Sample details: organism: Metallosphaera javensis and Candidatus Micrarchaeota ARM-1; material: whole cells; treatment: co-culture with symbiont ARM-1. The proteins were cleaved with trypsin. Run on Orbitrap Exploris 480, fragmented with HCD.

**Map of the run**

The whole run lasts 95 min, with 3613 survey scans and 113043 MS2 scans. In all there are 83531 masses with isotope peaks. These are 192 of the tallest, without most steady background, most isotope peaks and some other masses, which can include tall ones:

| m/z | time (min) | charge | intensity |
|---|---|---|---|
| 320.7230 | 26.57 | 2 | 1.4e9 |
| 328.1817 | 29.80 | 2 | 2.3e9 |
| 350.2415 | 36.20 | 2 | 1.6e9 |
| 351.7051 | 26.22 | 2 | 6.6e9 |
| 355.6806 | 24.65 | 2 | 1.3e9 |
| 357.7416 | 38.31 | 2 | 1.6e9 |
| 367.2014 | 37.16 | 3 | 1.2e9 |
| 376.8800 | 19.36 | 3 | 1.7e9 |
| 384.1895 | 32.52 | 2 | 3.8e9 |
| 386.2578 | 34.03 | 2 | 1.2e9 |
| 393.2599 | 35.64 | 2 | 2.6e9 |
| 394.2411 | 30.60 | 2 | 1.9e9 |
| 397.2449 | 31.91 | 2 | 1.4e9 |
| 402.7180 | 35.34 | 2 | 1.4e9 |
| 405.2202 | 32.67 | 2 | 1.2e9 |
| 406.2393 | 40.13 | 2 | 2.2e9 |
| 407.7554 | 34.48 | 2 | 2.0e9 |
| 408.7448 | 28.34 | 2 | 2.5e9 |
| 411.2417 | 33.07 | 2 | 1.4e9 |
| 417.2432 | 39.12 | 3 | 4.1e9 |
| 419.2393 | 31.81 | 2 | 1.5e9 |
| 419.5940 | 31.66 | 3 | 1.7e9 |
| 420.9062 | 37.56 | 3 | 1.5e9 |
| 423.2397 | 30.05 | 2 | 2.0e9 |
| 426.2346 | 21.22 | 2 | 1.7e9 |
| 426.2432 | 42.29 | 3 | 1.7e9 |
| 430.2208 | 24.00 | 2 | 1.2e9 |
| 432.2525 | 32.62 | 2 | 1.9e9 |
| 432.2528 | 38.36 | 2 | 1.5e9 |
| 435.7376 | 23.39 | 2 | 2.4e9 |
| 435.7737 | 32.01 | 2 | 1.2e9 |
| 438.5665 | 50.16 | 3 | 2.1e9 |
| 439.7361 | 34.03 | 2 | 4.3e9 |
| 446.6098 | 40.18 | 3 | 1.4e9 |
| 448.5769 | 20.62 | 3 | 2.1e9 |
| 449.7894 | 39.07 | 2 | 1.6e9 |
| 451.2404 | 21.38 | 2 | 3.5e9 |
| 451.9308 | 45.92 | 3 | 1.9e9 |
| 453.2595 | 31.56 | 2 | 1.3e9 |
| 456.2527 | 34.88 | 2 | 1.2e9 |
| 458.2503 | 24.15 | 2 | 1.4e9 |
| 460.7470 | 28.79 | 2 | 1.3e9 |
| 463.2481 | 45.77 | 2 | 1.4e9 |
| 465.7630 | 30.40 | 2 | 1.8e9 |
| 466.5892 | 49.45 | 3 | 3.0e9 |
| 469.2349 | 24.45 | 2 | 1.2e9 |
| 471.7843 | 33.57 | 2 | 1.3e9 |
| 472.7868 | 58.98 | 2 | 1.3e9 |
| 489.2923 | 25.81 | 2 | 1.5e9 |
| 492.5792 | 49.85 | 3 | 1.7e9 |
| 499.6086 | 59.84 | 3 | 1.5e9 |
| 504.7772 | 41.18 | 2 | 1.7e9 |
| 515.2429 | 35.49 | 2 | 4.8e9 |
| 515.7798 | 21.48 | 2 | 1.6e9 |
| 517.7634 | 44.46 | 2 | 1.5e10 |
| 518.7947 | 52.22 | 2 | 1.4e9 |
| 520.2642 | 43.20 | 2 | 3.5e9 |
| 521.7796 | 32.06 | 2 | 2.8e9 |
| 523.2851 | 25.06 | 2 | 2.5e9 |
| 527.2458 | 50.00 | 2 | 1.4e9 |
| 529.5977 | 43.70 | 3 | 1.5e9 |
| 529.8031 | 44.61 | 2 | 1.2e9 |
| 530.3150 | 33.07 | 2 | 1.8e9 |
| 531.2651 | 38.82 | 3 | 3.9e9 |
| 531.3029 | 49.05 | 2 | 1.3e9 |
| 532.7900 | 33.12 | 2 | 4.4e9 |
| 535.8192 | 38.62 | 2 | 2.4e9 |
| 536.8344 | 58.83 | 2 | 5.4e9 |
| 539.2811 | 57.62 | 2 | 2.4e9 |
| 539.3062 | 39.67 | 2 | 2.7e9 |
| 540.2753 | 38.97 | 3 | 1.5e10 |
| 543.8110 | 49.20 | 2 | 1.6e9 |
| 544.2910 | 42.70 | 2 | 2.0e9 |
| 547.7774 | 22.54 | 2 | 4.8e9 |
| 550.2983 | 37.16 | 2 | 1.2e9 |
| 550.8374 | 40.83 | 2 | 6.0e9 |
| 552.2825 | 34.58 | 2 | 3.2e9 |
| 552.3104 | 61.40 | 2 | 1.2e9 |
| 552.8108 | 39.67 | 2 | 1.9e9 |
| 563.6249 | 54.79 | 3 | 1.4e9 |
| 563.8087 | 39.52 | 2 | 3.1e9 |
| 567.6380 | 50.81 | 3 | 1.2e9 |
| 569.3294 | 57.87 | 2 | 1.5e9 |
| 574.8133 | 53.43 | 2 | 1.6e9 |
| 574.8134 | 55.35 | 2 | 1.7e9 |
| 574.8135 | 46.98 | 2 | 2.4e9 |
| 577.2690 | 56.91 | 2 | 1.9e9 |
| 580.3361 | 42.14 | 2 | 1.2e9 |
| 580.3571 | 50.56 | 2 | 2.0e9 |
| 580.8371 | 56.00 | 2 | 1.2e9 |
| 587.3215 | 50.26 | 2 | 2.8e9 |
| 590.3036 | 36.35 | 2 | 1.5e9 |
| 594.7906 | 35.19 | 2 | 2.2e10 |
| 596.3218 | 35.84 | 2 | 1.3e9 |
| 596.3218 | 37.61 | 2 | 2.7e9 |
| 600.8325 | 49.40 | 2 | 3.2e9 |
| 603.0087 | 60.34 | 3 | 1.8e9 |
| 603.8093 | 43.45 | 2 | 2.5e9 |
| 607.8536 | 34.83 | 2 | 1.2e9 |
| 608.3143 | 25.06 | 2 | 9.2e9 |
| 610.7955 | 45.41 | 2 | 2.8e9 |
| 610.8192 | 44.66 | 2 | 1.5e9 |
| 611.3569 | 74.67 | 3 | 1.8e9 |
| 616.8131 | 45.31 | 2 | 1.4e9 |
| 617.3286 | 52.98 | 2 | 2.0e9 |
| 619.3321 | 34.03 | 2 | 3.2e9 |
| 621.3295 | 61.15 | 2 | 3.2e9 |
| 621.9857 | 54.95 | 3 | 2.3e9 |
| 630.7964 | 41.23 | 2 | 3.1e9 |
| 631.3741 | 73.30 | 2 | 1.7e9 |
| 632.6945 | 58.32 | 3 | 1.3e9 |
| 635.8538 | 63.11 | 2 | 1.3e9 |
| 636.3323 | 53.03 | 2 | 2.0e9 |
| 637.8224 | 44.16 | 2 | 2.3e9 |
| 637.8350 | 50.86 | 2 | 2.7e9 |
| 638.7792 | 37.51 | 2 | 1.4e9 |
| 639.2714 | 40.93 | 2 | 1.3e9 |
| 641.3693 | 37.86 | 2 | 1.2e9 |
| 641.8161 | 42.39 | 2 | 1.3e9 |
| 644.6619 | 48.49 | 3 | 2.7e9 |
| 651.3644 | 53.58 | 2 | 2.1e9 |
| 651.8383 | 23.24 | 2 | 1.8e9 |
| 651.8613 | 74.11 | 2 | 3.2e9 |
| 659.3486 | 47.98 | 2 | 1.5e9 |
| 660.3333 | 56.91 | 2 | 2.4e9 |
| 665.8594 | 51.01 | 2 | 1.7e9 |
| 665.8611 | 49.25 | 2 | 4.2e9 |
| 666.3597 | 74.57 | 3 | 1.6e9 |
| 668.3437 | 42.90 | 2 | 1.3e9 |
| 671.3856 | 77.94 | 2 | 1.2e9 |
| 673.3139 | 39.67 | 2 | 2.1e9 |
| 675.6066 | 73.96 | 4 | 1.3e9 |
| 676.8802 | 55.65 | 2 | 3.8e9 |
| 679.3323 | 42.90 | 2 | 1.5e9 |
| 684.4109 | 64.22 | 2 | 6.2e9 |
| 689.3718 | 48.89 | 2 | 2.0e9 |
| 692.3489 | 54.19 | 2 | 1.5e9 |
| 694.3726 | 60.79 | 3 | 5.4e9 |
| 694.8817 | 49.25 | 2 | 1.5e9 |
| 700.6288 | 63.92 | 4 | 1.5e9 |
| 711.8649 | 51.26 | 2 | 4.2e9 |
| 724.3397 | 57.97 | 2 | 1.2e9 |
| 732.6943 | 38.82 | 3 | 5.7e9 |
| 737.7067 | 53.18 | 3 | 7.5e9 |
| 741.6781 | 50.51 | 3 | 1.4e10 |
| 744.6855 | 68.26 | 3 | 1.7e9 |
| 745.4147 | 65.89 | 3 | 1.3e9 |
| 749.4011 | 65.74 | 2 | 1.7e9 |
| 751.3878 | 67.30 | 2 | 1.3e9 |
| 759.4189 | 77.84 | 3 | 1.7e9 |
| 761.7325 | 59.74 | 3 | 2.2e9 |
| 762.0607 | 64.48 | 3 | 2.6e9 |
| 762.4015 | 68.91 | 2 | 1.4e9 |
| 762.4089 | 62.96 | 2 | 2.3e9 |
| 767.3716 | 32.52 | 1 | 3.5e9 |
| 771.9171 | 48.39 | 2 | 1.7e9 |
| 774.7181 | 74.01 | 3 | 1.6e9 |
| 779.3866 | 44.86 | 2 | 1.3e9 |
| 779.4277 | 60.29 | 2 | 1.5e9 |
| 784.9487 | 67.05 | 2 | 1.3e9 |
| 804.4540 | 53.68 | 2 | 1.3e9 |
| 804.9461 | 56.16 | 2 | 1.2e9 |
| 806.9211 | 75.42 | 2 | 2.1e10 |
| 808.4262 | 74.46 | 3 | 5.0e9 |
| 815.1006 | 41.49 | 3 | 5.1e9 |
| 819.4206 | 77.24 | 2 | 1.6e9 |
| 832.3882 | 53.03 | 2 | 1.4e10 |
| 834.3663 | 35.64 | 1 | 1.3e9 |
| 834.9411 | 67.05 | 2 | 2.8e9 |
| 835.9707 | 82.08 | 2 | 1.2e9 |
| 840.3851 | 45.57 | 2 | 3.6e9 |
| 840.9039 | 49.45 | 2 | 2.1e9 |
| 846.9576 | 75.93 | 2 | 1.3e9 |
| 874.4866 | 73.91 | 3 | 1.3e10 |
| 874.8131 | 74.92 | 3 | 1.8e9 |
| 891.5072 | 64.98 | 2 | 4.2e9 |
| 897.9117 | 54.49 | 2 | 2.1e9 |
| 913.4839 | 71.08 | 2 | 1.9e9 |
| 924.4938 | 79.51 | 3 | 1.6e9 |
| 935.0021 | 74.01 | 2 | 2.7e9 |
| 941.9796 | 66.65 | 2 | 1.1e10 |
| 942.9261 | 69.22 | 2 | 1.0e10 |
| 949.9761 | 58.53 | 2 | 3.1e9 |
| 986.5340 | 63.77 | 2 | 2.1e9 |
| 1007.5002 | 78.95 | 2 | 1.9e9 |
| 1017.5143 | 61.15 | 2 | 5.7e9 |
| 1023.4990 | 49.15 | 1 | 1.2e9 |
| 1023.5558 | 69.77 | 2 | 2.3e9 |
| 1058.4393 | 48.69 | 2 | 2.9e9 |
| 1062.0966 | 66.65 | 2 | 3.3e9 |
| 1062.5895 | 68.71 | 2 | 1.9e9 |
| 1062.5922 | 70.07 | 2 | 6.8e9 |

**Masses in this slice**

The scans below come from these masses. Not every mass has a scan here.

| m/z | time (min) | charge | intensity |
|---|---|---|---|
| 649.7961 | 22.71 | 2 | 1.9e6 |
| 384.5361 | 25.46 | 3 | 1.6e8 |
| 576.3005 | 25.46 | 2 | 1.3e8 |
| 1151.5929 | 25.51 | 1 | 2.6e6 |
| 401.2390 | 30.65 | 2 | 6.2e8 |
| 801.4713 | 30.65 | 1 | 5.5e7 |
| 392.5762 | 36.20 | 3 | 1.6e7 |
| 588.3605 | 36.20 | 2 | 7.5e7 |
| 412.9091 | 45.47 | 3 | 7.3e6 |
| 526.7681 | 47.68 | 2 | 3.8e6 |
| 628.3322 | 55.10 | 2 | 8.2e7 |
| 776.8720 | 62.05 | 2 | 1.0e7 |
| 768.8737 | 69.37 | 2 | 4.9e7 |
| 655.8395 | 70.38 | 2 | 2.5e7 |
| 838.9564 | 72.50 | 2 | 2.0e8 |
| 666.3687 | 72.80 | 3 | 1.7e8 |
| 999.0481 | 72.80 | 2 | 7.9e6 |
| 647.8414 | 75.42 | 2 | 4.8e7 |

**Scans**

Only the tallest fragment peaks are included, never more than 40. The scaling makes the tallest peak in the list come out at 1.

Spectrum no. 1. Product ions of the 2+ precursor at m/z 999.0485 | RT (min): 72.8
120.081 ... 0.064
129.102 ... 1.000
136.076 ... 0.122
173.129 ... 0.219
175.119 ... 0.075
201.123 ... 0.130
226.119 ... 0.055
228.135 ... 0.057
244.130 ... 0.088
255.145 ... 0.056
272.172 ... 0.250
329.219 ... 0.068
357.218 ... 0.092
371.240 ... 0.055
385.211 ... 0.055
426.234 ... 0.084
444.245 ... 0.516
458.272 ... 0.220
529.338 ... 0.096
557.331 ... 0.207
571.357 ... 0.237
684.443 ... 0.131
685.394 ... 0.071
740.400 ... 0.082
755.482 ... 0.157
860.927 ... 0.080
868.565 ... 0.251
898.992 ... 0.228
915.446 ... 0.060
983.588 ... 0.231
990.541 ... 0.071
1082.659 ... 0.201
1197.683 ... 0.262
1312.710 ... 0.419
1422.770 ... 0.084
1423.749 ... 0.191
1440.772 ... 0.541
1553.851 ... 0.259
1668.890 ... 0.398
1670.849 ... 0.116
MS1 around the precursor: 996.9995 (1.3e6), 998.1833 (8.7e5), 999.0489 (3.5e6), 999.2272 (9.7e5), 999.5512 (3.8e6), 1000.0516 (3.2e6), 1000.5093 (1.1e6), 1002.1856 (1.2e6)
Fragment assignments:
1440.772,y13
444.245,b4
1312.710,y12
1668.890,y15
1197.683,y11
1553.851,y14
868.565,y8
272.172,y2
571.357,y5
983.588,y9
898.992,y16(2+)
458.272,y4
173.129,a2
557.331,b5
1082.659,y10
1423.749,y13-NH3
755.482,y7
684.443,y6
201.123,b2
529.338,a5
244.130,internal-KD
1422.770,y13-H2O
426.234,b4-H2O
175.119,y1
685.394,b6
990.541,precursor-NH3(2+)
329.219,b3
915.446,b8
255.145,y2-NH3
371.240,y3
Rank 1: SLKDIQDDVDLAIISVPR, probability 0.99

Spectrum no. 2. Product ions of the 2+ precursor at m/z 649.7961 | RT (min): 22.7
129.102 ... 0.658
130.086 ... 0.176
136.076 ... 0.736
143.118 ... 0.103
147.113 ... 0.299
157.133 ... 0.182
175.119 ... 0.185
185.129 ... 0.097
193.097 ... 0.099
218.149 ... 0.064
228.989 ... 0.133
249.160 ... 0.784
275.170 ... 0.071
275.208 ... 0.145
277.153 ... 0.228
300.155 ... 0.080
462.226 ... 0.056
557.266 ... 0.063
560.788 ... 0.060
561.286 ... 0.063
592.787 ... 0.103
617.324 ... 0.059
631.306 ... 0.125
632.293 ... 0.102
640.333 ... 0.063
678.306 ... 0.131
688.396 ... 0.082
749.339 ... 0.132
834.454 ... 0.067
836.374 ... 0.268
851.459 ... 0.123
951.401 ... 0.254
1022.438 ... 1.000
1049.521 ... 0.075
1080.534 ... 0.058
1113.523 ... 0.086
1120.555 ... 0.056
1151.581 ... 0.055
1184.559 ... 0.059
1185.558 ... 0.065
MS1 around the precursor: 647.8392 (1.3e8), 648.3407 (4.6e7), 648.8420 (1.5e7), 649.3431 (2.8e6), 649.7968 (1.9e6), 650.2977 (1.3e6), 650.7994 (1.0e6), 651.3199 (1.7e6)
Fragment assignments:
1022.438,y10
249.160,a2
136.076,imm Y
836.374,y8
951.401,y9
277.153,b2
175.119,y1
157.133,internal-IA-CO
749.339,y7
678.306,y6
185.129,internal-IA
300.155,internal-IAD
462.226,y4
Rank 1: YIADSASEEASR, probability 0.99

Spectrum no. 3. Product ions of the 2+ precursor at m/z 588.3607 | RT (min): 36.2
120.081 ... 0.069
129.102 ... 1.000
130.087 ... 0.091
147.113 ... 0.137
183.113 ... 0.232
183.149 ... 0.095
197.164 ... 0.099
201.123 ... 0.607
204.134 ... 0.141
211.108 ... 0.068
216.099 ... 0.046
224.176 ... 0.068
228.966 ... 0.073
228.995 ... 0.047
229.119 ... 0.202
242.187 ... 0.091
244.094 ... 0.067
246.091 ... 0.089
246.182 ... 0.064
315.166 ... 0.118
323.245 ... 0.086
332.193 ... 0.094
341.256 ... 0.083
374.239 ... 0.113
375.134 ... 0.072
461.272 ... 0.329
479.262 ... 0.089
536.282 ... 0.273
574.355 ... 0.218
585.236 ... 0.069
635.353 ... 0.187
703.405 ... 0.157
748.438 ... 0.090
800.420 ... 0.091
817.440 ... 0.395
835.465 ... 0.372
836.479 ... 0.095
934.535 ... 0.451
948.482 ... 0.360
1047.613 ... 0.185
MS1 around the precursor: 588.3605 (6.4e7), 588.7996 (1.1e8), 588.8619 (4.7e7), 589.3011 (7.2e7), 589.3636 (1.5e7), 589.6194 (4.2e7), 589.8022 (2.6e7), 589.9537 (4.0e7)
Fragment assignments:
129.102,y1-H2O
934.535,y9
835.465,y8
536.282,y5
635.353,y6
1047.613,y10
204.134,y2
147.113,y1
315.166,y3-NH3
332.193,y3
130.087,y1-NH3
242.187,b2
748.438,y7
479.262,y4
323.245,b3-H2O
341.256,b3
120.081,imm F
224.176,b2-H2O
Rank 1: KLVSLVGFQGK, probability 0.99
Likely interfering peptide: EVMNEISGAVK (2+), giving b2 229.119, y2 246.182, y4 374.239, y5 461.272, y6 574.355, y8 817.440, y9 948.482

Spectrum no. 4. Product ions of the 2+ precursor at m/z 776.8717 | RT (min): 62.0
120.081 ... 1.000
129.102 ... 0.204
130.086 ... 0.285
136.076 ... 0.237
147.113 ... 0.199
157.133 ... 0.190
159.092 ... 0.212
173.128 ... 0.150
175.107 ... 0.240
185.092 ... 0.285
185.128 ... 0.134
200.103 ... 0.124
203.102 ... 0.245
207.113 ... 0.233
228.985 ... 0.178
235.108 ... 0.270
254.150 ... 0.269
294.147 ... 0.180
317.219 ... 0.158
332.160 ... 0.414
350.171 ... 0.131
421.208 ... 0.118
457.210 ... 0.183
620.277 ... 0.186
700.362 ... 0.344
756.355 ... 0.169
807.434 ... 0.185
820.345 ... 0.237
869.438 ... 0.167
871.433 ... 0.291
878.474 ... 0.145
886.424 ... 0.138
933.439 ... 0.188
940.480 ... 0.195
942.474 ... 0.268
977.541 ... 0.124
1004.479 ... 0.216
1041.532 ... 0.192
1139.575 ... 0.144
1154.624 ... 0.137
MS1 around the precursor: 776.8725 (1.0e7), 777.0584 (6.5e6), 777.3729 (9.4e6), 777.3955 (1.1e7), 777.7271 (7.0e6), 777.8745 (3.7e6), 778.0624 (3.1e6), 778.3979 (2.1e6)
Fragment assignments:
120.081,imm F
332.160,b3-H2O
185.092,b2-H2O
130.086,y1-NH3
203.102,b2
175.107,a2
136.076,imm Y
820.345,y6
1004.479,y8
129.102,y1-H2O
147.113,y1
940.480,y8-CH4SO
157.133,internal-AL-CO
933.439,y7
620.277,y4
457.210,y3
294.147,y2
756.355,y6-CH4SO
869.438,y7-CH4SO
1139.575,y10-CH4SO
185.128,internal-AL
350.171,b3
200.103,internal-AQ
421.208,b4
Rank 1: TTFAQALAEYYM[Oxidation]K, probability 0.99

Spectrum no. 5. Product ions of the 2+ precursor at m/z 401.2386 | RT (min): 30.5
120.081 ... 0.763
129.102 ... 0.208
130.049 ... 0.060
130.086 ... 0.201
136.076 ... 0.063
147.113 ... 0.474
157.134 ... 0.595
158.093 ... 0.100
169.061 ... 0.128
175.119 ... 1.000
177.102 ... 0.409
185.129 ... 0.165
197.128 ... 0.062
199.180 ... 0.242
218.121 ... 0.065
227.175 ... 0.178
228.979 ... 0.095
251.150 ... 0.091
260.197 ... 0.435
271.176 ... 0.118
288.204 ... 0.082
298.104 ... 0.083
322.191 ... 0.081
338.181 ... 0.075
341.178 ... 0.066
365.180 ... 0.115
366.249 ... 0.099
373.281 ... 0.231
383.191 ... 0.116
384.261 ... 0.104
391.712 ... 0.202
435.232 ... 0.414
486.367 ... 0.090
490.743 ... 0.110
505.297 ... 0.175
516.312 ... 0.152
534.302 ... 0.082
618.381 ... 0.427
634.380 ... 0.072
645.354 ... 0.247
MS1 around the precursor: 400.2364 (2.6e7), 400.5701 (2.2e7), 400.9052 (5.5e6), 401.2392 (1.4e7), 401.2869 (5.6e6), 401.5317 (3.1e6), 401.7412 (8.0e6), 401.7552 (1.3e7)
Fragment assignments:
147.113,y1
260.197,y2
373.281,y3
129.102,y1-H2O
130.086,y1-NH3
169.061,b2-H2O
486.367,y4
298.104,b3-H2O
Rank 1: EGEIILK, probability 0.98

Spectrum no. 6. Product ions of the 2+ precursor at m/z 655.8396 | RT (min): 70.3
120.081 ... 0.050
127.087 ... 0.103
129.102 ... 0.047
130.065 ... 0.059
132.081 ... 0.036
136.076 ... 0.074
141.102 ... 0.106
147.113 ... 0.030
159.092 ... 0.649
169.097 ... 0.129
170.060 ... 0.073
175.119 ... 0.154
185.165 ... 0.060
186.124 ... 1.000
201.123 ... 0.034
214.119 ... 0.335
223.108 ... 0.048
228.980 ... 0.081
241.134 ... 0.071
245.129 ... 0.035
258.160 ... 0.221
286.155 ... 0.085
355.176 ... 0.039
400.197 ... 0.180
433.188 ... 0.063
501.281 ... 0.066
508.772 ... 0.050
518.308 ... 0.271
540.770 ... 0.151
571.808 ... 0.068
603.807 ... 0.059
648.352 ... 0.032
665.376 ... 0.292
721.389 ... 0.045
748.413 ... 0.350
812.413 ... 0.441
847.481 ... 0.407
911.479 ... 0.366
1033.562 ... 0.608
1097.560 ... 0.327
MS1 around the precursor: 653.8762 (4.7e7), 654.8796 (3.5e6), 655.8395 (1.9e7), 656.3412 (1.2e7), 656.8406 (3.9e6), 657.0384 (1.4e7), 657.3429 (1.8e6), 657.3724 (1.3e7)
Fragment assignments:
186.124,a2
159.092,imm W
1033.562,y8-CH4SO
812.413,y6
847.481,y7-CH4SO
911.479,y7
748.413,y6-CH4SO
214.119,b2
1097.560,y8
665.376,y5
518.308,y4
258.160,internal-VW-CO
400.197,b3
175.119,y1
540.770,y8-NH3(2+)
286.155,internal-VW
501.281,y4-NH3
433.188,internal-WVM[Oxidation]
120.081,imm F
245.129,internal-FP
648.352,y5-NH3
Rank 1: NVWVM[Oxidation]FPFVR, probability 0.99

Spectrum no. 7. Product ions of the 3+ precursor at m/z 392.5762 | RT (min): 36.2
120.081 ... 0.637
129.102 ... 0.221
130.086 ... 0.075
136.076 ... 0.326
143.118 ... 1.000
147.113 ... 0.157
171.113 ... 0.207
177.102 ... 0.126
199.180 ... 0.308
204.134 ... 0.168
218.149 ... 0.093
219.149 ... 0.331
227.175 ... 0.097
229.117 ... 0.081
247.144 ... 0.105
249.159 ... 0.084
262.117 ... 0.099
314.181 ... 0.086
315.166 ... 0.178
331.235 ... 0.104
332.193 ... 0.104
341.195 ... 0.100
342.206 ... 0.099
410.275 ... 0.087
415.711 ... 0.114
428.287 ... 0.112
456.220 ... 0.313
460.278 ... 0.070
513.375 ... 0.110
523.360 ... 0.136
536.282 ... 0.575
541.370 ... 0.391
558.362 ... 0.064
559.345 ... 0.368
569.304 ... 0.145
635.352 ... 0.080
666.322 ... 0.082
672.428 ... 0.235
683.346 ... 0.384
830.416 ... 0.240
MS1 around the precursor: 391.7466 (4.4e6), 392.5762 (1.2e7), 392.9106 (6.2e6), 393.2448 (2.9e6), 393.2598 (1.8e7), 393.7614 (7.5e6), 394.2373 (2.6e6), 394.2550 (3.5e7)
Same neutral mass as scan 3, at another charge and at about the same time. The peaks in common include that scan's y1, y2, y3, y5 and y6.
Fragment assignments:
120.081,imm F
536.282,y5
541.370,b5
129.102,y1-H2O
315.166,y3-NH3
204.134,y2
147.113,y1
523.360,b5-H2O
428.287,b4
513.375,a5
332.193,y3
410.275,b4-H2O
314.181,y3-H2O
635.352,y6
130.086,y1-NH3
Rank 1: KLVSLVGFQGK, probability 0.99

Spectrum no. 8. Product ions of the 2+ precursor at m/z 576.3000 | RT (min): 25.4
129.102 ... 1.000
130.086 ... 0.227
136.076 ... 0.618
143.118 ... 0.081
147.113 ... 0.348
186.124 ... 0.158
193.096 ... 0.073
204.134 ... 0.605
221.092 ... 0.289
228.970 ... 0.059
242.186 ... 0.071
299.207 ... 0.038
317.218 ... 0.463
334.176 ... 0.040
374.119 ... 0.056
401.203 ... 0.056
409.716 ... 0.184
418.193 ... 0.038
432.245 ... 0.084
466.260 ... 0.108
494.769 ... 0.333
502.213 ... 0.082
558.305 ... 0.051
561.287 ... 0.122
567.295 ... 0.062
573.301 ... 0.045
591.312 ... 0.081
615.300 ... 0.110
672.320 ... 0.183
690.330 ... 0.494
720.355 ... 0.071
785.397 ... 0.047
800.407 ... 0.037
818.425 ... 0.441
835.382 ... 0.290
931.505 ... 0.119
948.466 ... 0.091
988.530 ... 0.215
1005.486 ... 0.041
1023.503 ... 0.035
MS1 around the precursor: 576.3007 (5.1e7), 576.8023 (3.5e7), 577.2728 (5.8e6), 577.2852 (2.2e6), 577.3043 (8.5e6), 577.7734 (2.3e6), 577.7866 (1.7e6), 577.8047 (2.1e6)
Fragment assignments:
129.102,y1-H2O
136.076,imm Y
204.134,y2
690.330,y6
317.218,y3
818.425,y7
147.113,y1
494.769,y9(2+)
835.382,b7
221.092,b2
130.086,y1-NH3
988.530,y9
409.716,y7(2+)
672.320,y6-H2O
186.124,y2-H2O
561.287,y5
931.505,y8
466.260,y8(2+)
948.466,b8
432.245,y4
502.213,internal-KEED
591.312,b5
193.096,a2
242.186,internal-LK
720.355,b6
567.295,precursor-H2O(2+)
374.119,internal-EED
401.203,y7-NH3(2+)
573.301,b5-H2O
1005.486,b9
334.176,b3
299.207,y3-H2O
418.193,b7(2+)
800.407,y7-H2O
Rank 1: YGLKEEDLGK, probability 0.99

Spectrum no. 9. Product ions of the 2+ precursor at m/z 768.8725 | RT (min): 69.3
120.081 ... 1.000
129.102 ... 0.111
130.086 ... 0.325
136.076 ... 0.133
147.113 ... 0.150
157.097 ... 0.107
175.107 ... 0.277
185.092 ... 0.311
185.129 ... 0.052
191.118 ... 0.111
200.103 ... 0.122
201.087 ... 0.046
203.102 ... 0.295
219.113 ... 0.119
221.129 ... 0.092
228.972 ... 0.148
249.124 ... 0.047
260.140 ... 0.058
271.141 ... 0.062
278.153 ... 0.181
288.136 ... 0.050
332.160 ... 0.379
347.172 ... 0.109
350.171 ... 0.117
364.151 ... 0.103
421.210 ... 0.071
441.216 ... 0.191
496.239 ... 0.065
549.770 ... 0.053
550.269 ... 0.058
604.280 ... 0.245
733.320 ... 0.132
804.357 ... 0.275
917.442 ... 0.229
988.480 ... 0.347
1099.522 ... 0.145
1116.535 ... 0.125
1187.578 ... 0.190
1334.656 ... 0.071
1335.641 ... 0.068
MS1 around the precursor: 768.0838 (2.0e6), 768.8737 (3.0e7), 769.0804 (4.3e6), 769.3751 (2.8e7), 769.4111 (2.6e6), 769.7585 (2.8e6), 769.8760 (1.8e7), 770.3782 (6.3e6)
Compared with scan 4, this peptide measures about 16.00 Da lighter. The peaks in common include that scan's b2, b3, b4 and y1. Shifted by that mass: scan 4's y2 to 278.153, y3 to 441.216, y4 to 604.280, y6 to 804.357, y7 to 917.442.
Fragment assignments:
120.081,imm F
332.160,b3-H2O
988.480,y8
130.086,y1-NH3
185.092,b2-H2O
203.102,b2
175.107,a2
804.357,y6
604.280,y4
917.442,y7
441.216,y3
1187.578,y10
278.153,y2
147.113,y1
136.076,imm Y
733.320,y5
1116.535,y9
200.103,internal-AQ
219.113,internal-FA
350.171,b3
129.102,y1-H2O
191.118,internal-FA-CO
347.172,internal-FAQ
364.151,internal-AEY
221.129,internal-TF-CO
421.210,b4
271.141,internal-AQA
550.269,y9-H2O(2+) M+1
549.770,y9-H2O(2+)
185.129,internal-AL
249.124,internal-TF
201.087,internal-AE
Rank 1: TTFAQALAEYYMK, probability 0.99

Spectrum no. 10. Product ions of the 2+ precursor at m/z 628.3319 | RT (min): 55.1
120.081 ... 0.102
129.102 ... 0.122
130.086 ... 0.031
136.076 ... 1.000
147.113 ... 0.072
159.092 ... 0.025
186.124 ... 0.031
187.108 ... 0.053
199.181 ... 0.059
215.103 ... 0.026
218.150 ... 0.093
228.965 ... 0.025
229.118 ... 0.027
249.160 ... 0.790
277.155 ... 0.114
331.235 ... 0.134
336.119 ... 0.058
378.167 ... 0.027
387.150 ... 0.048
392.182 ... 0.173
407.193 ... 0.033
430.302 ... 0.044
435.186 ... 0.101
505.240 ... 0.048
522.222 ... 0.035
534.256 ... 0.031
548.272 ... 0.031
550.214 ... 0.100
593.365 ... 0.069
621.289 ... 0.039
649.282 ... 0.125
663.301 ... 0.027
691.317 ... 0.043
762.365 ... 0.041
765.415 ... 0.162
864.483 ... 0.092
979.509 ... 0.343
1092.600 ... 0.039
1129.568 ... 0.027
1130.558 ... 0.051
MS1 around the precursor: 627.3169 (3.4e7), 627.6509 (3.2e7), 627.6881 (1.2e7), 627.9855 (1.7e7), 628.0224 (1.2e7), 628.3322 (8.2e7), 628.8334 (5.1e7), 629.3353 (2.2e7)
Fragment assignments:
136.076,imm Y
249.160,a2
979.509,y9
392.182,b3
765.415,y7
331.235,y3
129.102,y1-H2O
277.155,b2
435.186,internal-VGDY
218.150,y2
864.483,y8
147.113,y1
593.365,y5
336.119,internal-GDY
187.108,internal-DV-CO
387.150,internal-DVGD
430.302,y4
1092.600,y10
548.272,b5
130.086,y1-NH3
229.118,internal-ID
663.301,b6
378.167,internal-DYV
215.103,internal-DV
Rank 1: YIDVGDYVIAK, probability 0.99

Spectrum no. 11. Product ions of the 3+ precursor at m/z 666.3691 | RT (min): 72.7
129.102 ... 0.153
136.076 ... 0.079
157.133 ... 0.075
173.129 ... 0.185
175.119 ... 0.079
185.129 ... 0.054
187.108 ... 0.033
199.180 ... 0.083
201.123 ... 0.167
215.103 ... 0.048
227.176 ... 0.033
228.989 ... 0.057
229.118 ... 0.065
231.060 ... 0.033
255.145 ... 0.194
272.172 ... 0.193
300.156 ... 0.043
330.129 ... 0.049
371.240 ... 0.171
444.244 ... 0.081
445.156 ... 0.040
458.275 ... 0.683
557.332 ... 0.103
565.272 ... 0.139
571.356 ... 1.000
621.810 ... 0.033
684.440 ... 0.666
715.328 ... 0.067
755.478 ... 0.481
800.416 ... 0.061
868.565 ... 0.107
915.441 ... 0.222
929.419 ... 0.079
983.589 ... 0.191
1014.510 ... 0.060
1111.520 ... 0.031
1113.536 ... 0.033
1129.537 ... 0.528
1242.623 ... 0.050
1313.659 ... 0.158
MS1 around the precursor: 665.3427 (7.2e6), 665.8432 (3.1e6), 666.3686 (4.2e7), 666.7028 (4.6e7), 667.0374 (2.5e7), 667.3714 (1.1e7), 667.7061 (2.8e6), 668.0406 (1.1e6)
The same neutral mass as scan 1, at another charge and at about the same time. Shared peaks include scan 1's y2, y3, y4, y5, y6, y7, y8 and y9.
Fragment assignments:
571.356,y5
458.275,y4
684.440,y6
1129.537,b10
755.478,y7
915.441,b8
255.145,y2-NH3
272.172,y2
983.589,y9
173.129,a2
371.240,y3
201.123,b2
1313.659,b12
565.272,b10(2+)
868.565,y8
557.332,b5
199.180,internal-II-CO
444.244,b4
175.119,y1
157.133,internal-LA-CO
229.118,internal-DI
800.416,b7
1014.510,b9
185.129,internal-LA
1242.623,b11
330.129,internal-DDV
215.103,internal-DV
300.156,internal-DLA
445.156,internal-DDVD
227.176,internal-II
187.108,internal-SV
621.810,b11(2+)
231.060,internal-DD
1111.520,b10-H2O
Rank 1: SLKDIQDDVDLAIISVPR, probability 0.99

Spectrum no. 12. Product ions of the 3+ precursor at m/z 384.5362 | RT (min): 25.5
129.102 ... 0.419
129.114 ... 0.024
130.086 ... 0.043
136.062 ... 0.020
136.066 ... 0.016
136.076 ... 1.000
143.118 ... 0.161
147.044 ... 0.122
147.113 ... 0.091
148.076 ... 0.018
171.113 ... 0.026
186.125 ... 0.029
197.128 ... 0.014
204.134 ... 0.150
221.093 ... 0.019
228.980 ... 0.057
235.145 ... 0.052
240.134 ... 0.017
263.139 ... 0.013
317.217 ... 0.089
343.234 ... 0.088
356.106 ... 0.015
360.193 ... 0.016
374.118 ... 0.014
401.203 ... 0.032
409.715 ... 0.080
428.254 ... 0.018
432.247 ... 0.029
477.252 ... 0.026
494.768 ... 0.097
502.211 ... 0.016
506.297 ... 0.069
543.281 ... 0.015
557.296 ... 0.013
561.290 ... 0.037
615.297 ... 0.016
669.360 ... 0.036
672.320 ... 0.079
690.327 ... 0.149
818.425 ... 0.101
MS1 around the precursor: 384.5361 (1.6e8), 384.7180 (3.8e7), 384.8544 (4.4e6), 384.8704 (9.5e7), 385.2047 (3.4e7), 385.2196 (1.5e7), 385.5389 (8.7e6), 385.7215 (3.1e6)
Same neutral mass as scan 8, in a different charge state and at about the same time. Recurring here: scan 8's y2, y3, y4, y5, y6, y7, y7(2+) and y9(2+).
Fragment assignments:
136.076,imm Y
129.102,y1-H2O
143.118,internal-GL-CO
204.134,y2
690.327,y6
818.425,y7
494.768,y9(2+)
147.113,y1
317.217,y3
409.715,y7(2+)
672.320,y6-H2O
130.086,y1-NH3
561.290,y5
401.203,y7-NH3(2+)
186.125,y2-H2O
432.247,y4
171.113,internal-GL
221.093,b2
428.254,internal-GLKE
502.211,internal-KEED
543.281,y5-H2O
356.106,internal-EED-H2O
374.118,internal-EED
Rank 1: YGLKEEDLGK, probability 0.99

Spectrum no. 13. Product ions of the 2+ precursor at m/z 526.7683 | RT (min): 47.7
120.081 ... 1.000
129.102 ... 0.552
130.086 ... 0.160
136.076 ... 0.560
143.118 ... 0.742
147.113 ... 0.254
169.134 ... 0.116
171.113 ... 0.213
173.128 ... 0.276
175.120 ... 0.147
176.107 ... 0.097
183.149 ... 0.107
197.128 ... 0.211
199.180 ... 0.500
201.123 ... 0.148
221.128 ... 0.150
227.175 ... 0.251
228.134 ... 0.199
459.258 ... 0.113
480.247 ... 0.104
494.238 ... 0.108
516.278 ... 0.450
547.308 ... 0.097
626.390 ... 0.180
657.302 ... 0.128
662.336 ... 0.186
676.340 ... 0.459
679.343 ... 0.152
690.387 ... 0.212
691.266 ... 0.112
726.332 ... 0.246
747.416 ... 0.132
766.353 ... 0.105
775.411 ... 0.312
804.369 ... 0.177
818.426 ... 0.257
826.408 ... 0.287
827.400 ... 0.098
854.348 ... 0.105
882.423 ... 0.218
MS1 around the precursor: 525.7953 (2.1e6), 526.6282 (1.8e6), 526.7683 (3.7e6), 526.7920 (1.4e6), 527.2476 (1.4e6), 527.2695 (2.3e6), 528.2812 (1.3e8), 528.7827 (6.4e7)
Fragment assignments:
143.118,a2
129.102,y1-H2O
818.426,y8-CH4SO
147.113,y1
726.332,y6
882.423,y8
171.113,b2
228.134,b3
662.336,y6-CH4SO
130.086,y1-NH3
Rank 1: GLGVM[Oxidation]MGMLK, probability 0.40; alternatively GLGVMM[Oxidation]GMLK, probability 0.35; alternatively GLGVMMGM[Oxidation]LK, probability 0.15

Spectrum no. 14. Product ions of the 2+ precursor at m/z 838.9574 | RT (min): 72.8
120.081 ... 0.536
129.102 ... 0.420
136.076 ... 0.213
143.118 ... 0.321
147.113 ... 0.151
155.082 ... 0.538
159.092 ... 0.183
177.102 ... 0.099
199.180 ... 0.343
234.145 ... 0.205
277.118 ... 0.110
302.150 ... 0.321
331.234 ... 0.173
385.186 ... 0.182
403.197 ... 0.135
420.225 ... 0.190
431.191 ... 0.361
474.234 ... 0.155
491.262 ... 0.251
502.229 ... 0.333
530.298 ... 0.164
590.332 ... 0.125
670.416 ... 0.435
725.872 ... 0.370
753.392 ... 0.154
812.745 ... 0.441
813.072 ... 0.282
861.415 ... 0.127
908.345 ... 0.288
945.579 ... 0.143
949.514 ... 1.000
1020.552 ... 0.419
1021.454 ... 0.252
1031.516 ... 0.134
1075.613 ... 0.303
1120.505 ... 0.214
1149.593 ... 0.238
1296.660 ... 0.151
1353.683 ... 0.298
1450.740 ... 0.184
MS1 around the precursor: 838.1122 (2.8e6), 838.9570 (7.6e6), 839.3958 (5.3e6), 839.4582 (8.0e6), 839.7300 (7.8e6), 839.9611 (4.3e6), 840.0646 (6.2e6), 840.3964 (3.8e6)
Fragment assignments:
949.514,y8
155.082,internal-PG
120.081,imm F
129.102,y1-H2O
1020.552,y9
725.872,y13(2+)
431.191,internal-PGFE
199.180,a2
502.229,internal-PGFEA
302.150,internal-PGF
1353.683,y12
491.262,y4
1149.593,y10
136.076,imm Y
234.145,y2
420.225,y3
1450.740,y13
159.092,imm W
530.298,internal-PVYVA
474.234,y4-NH3
753.392,y6
1296.660,y11
147.113,y1
403.197,y3-NH3
590.332,y5
277.118,internal-FE
Rank 1: LIPGFEAPVYVAWSK, probability 0.99

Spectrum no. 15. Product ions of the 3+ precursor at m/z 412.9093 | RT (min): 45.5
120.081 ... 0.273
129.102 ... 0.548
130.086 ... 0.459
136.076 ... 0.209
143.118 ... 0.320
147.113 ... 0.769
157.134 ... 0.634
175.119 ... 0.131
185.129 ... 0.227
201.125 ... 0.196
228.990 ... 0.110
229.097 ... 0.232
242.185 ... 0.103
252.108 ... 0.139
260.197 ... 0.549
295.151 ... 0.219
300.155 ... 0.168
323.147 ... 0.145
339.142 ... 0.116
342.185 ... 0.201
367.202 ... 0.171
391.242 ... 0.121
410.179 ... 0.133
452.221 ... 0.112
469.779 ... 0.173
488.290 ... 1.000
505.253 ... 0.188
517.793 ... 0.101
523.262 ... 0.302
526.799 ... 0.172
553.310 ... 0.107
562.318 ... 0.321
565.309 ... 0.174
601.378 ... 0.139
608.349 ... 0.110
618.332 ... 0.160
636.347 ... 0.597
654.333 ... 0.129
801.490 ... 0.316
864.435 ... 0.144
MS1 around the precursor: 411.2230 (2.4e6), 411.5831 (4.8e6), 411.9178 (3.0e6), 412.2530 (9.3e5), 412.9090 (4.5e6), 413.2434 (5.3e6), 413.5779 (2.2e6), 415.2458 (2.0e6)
Fragment assignments:
488.290,y4
147.113,y1
157.134,a2
636.347,b7
260.197,y2
129.102,y1-H2O
130.086,y1-NH3
562.318,y11(2+)
801.490,y7
523.262,b6
185.129,b2
342.185,internal-IPM
201.125,internal-SL
505.253,b6-H2O
469.779,y8(2+)
526.799,y10(2+)
618.332,b7-H2O
323.147,internal-AGGH
252.108,internal-GGH
601.378,y5
339.142,internal-GGHS
608.349,a7
553.310,y11-H2O(2+)
242.185,y2-H2O
517.793,y10-H2O(2+)
Rank 1: LAGGHSLIPMLK, probability 0.99

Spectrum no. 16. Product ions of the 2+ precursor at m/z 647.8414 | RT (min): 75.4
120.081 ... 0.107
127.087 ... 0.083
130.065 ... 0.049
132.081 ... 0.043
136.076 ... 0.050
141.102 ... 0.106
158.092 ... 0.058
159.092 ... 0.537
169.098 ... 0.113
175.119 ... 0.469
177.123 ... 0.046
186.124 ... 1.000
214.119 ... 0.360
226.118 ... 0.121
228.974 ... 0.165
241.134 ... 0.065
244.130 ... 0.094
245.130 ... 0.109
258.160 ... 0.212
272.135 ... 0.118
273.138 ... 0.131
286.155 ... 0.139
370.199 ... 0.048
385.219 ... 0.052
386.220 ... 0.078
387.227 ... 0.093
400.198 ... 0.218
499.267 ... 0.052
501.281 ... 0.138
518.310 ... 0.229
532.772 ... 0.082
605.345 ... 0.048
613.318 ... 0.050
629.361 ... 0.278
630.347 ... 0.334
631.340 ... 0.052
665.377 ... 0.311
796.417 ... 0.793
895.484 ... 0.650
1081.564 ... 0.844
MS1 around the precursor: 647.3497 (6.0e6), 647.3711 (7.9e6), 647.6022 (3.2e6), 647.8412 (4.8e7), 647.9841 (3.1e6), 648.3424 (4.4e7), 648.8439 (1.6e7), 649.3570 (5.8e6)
Relative to scan 6, this peptide measures about 16.00 Da lighter. The peaks in common include scan 6's b2, b3, y1, y4 and y5. Shifted by that mass: scan 6's y6 to 796.417, y7 to 895.484, y8 to 1081.564.
Fragment assignments:
186.124,a2
1081.564,y8
796.417,y6
895.484,y7
159.092,imm W
175.119,y1
214.119,b2
665.377,y5
518.310,y4
400.198,b3
258.160,internal-VW-CO
286.155,internal-VW
501.281,y4-NH3
245.130,internal-FP
120.081,imm F
532.772,y8-NH3(2+)
158.092,y1-NH3
499.267,b4
Rank 1: NVWVMFPFVR, probability 0.99

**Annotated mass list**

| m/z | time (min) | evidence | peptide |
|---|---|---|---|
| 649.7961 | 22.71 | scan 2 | YIADSASEEASR |
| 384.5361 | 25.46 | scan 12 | YGLKEEDLGK |
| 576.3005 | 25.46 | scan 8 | YGLKEEDLGK |
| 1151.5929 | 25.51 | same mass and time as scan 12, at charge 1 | YGLKEEDLGK |
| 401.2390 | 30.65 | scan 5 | EGEIILK |
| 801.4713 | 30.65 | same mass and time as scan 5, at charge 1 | EGEIILK |
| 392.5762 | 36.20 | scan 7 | KLVSLVGFQGK |
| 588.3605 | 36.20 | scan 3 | KLVSLVGFQGK |
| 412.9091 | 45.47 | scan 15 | LAGGHSLIPMLK |
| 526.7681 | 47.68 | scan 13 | GLGVM[Oxidation]MGMLK (site uncertain) |
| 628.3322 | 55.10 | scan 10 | YIDVGDYVIAK |
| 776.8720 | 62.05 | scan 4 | TTFAQALAEYYM[Oxidation]K |
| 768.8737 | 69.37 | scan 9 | TTFAQALAEYYMK |
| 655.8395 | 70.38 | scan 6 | NVWVM[Oxidation]FPFVR |
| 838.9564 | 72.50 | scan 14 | LIPGFEAPVYVAWSK |
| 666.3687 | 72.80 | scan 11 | SLKDIQDDVDLAIISVPR |
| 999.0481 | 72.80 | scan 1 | SLKDIQDDVDLAIISVPR |
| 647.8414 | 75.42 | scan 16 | NVWVMFPFVR |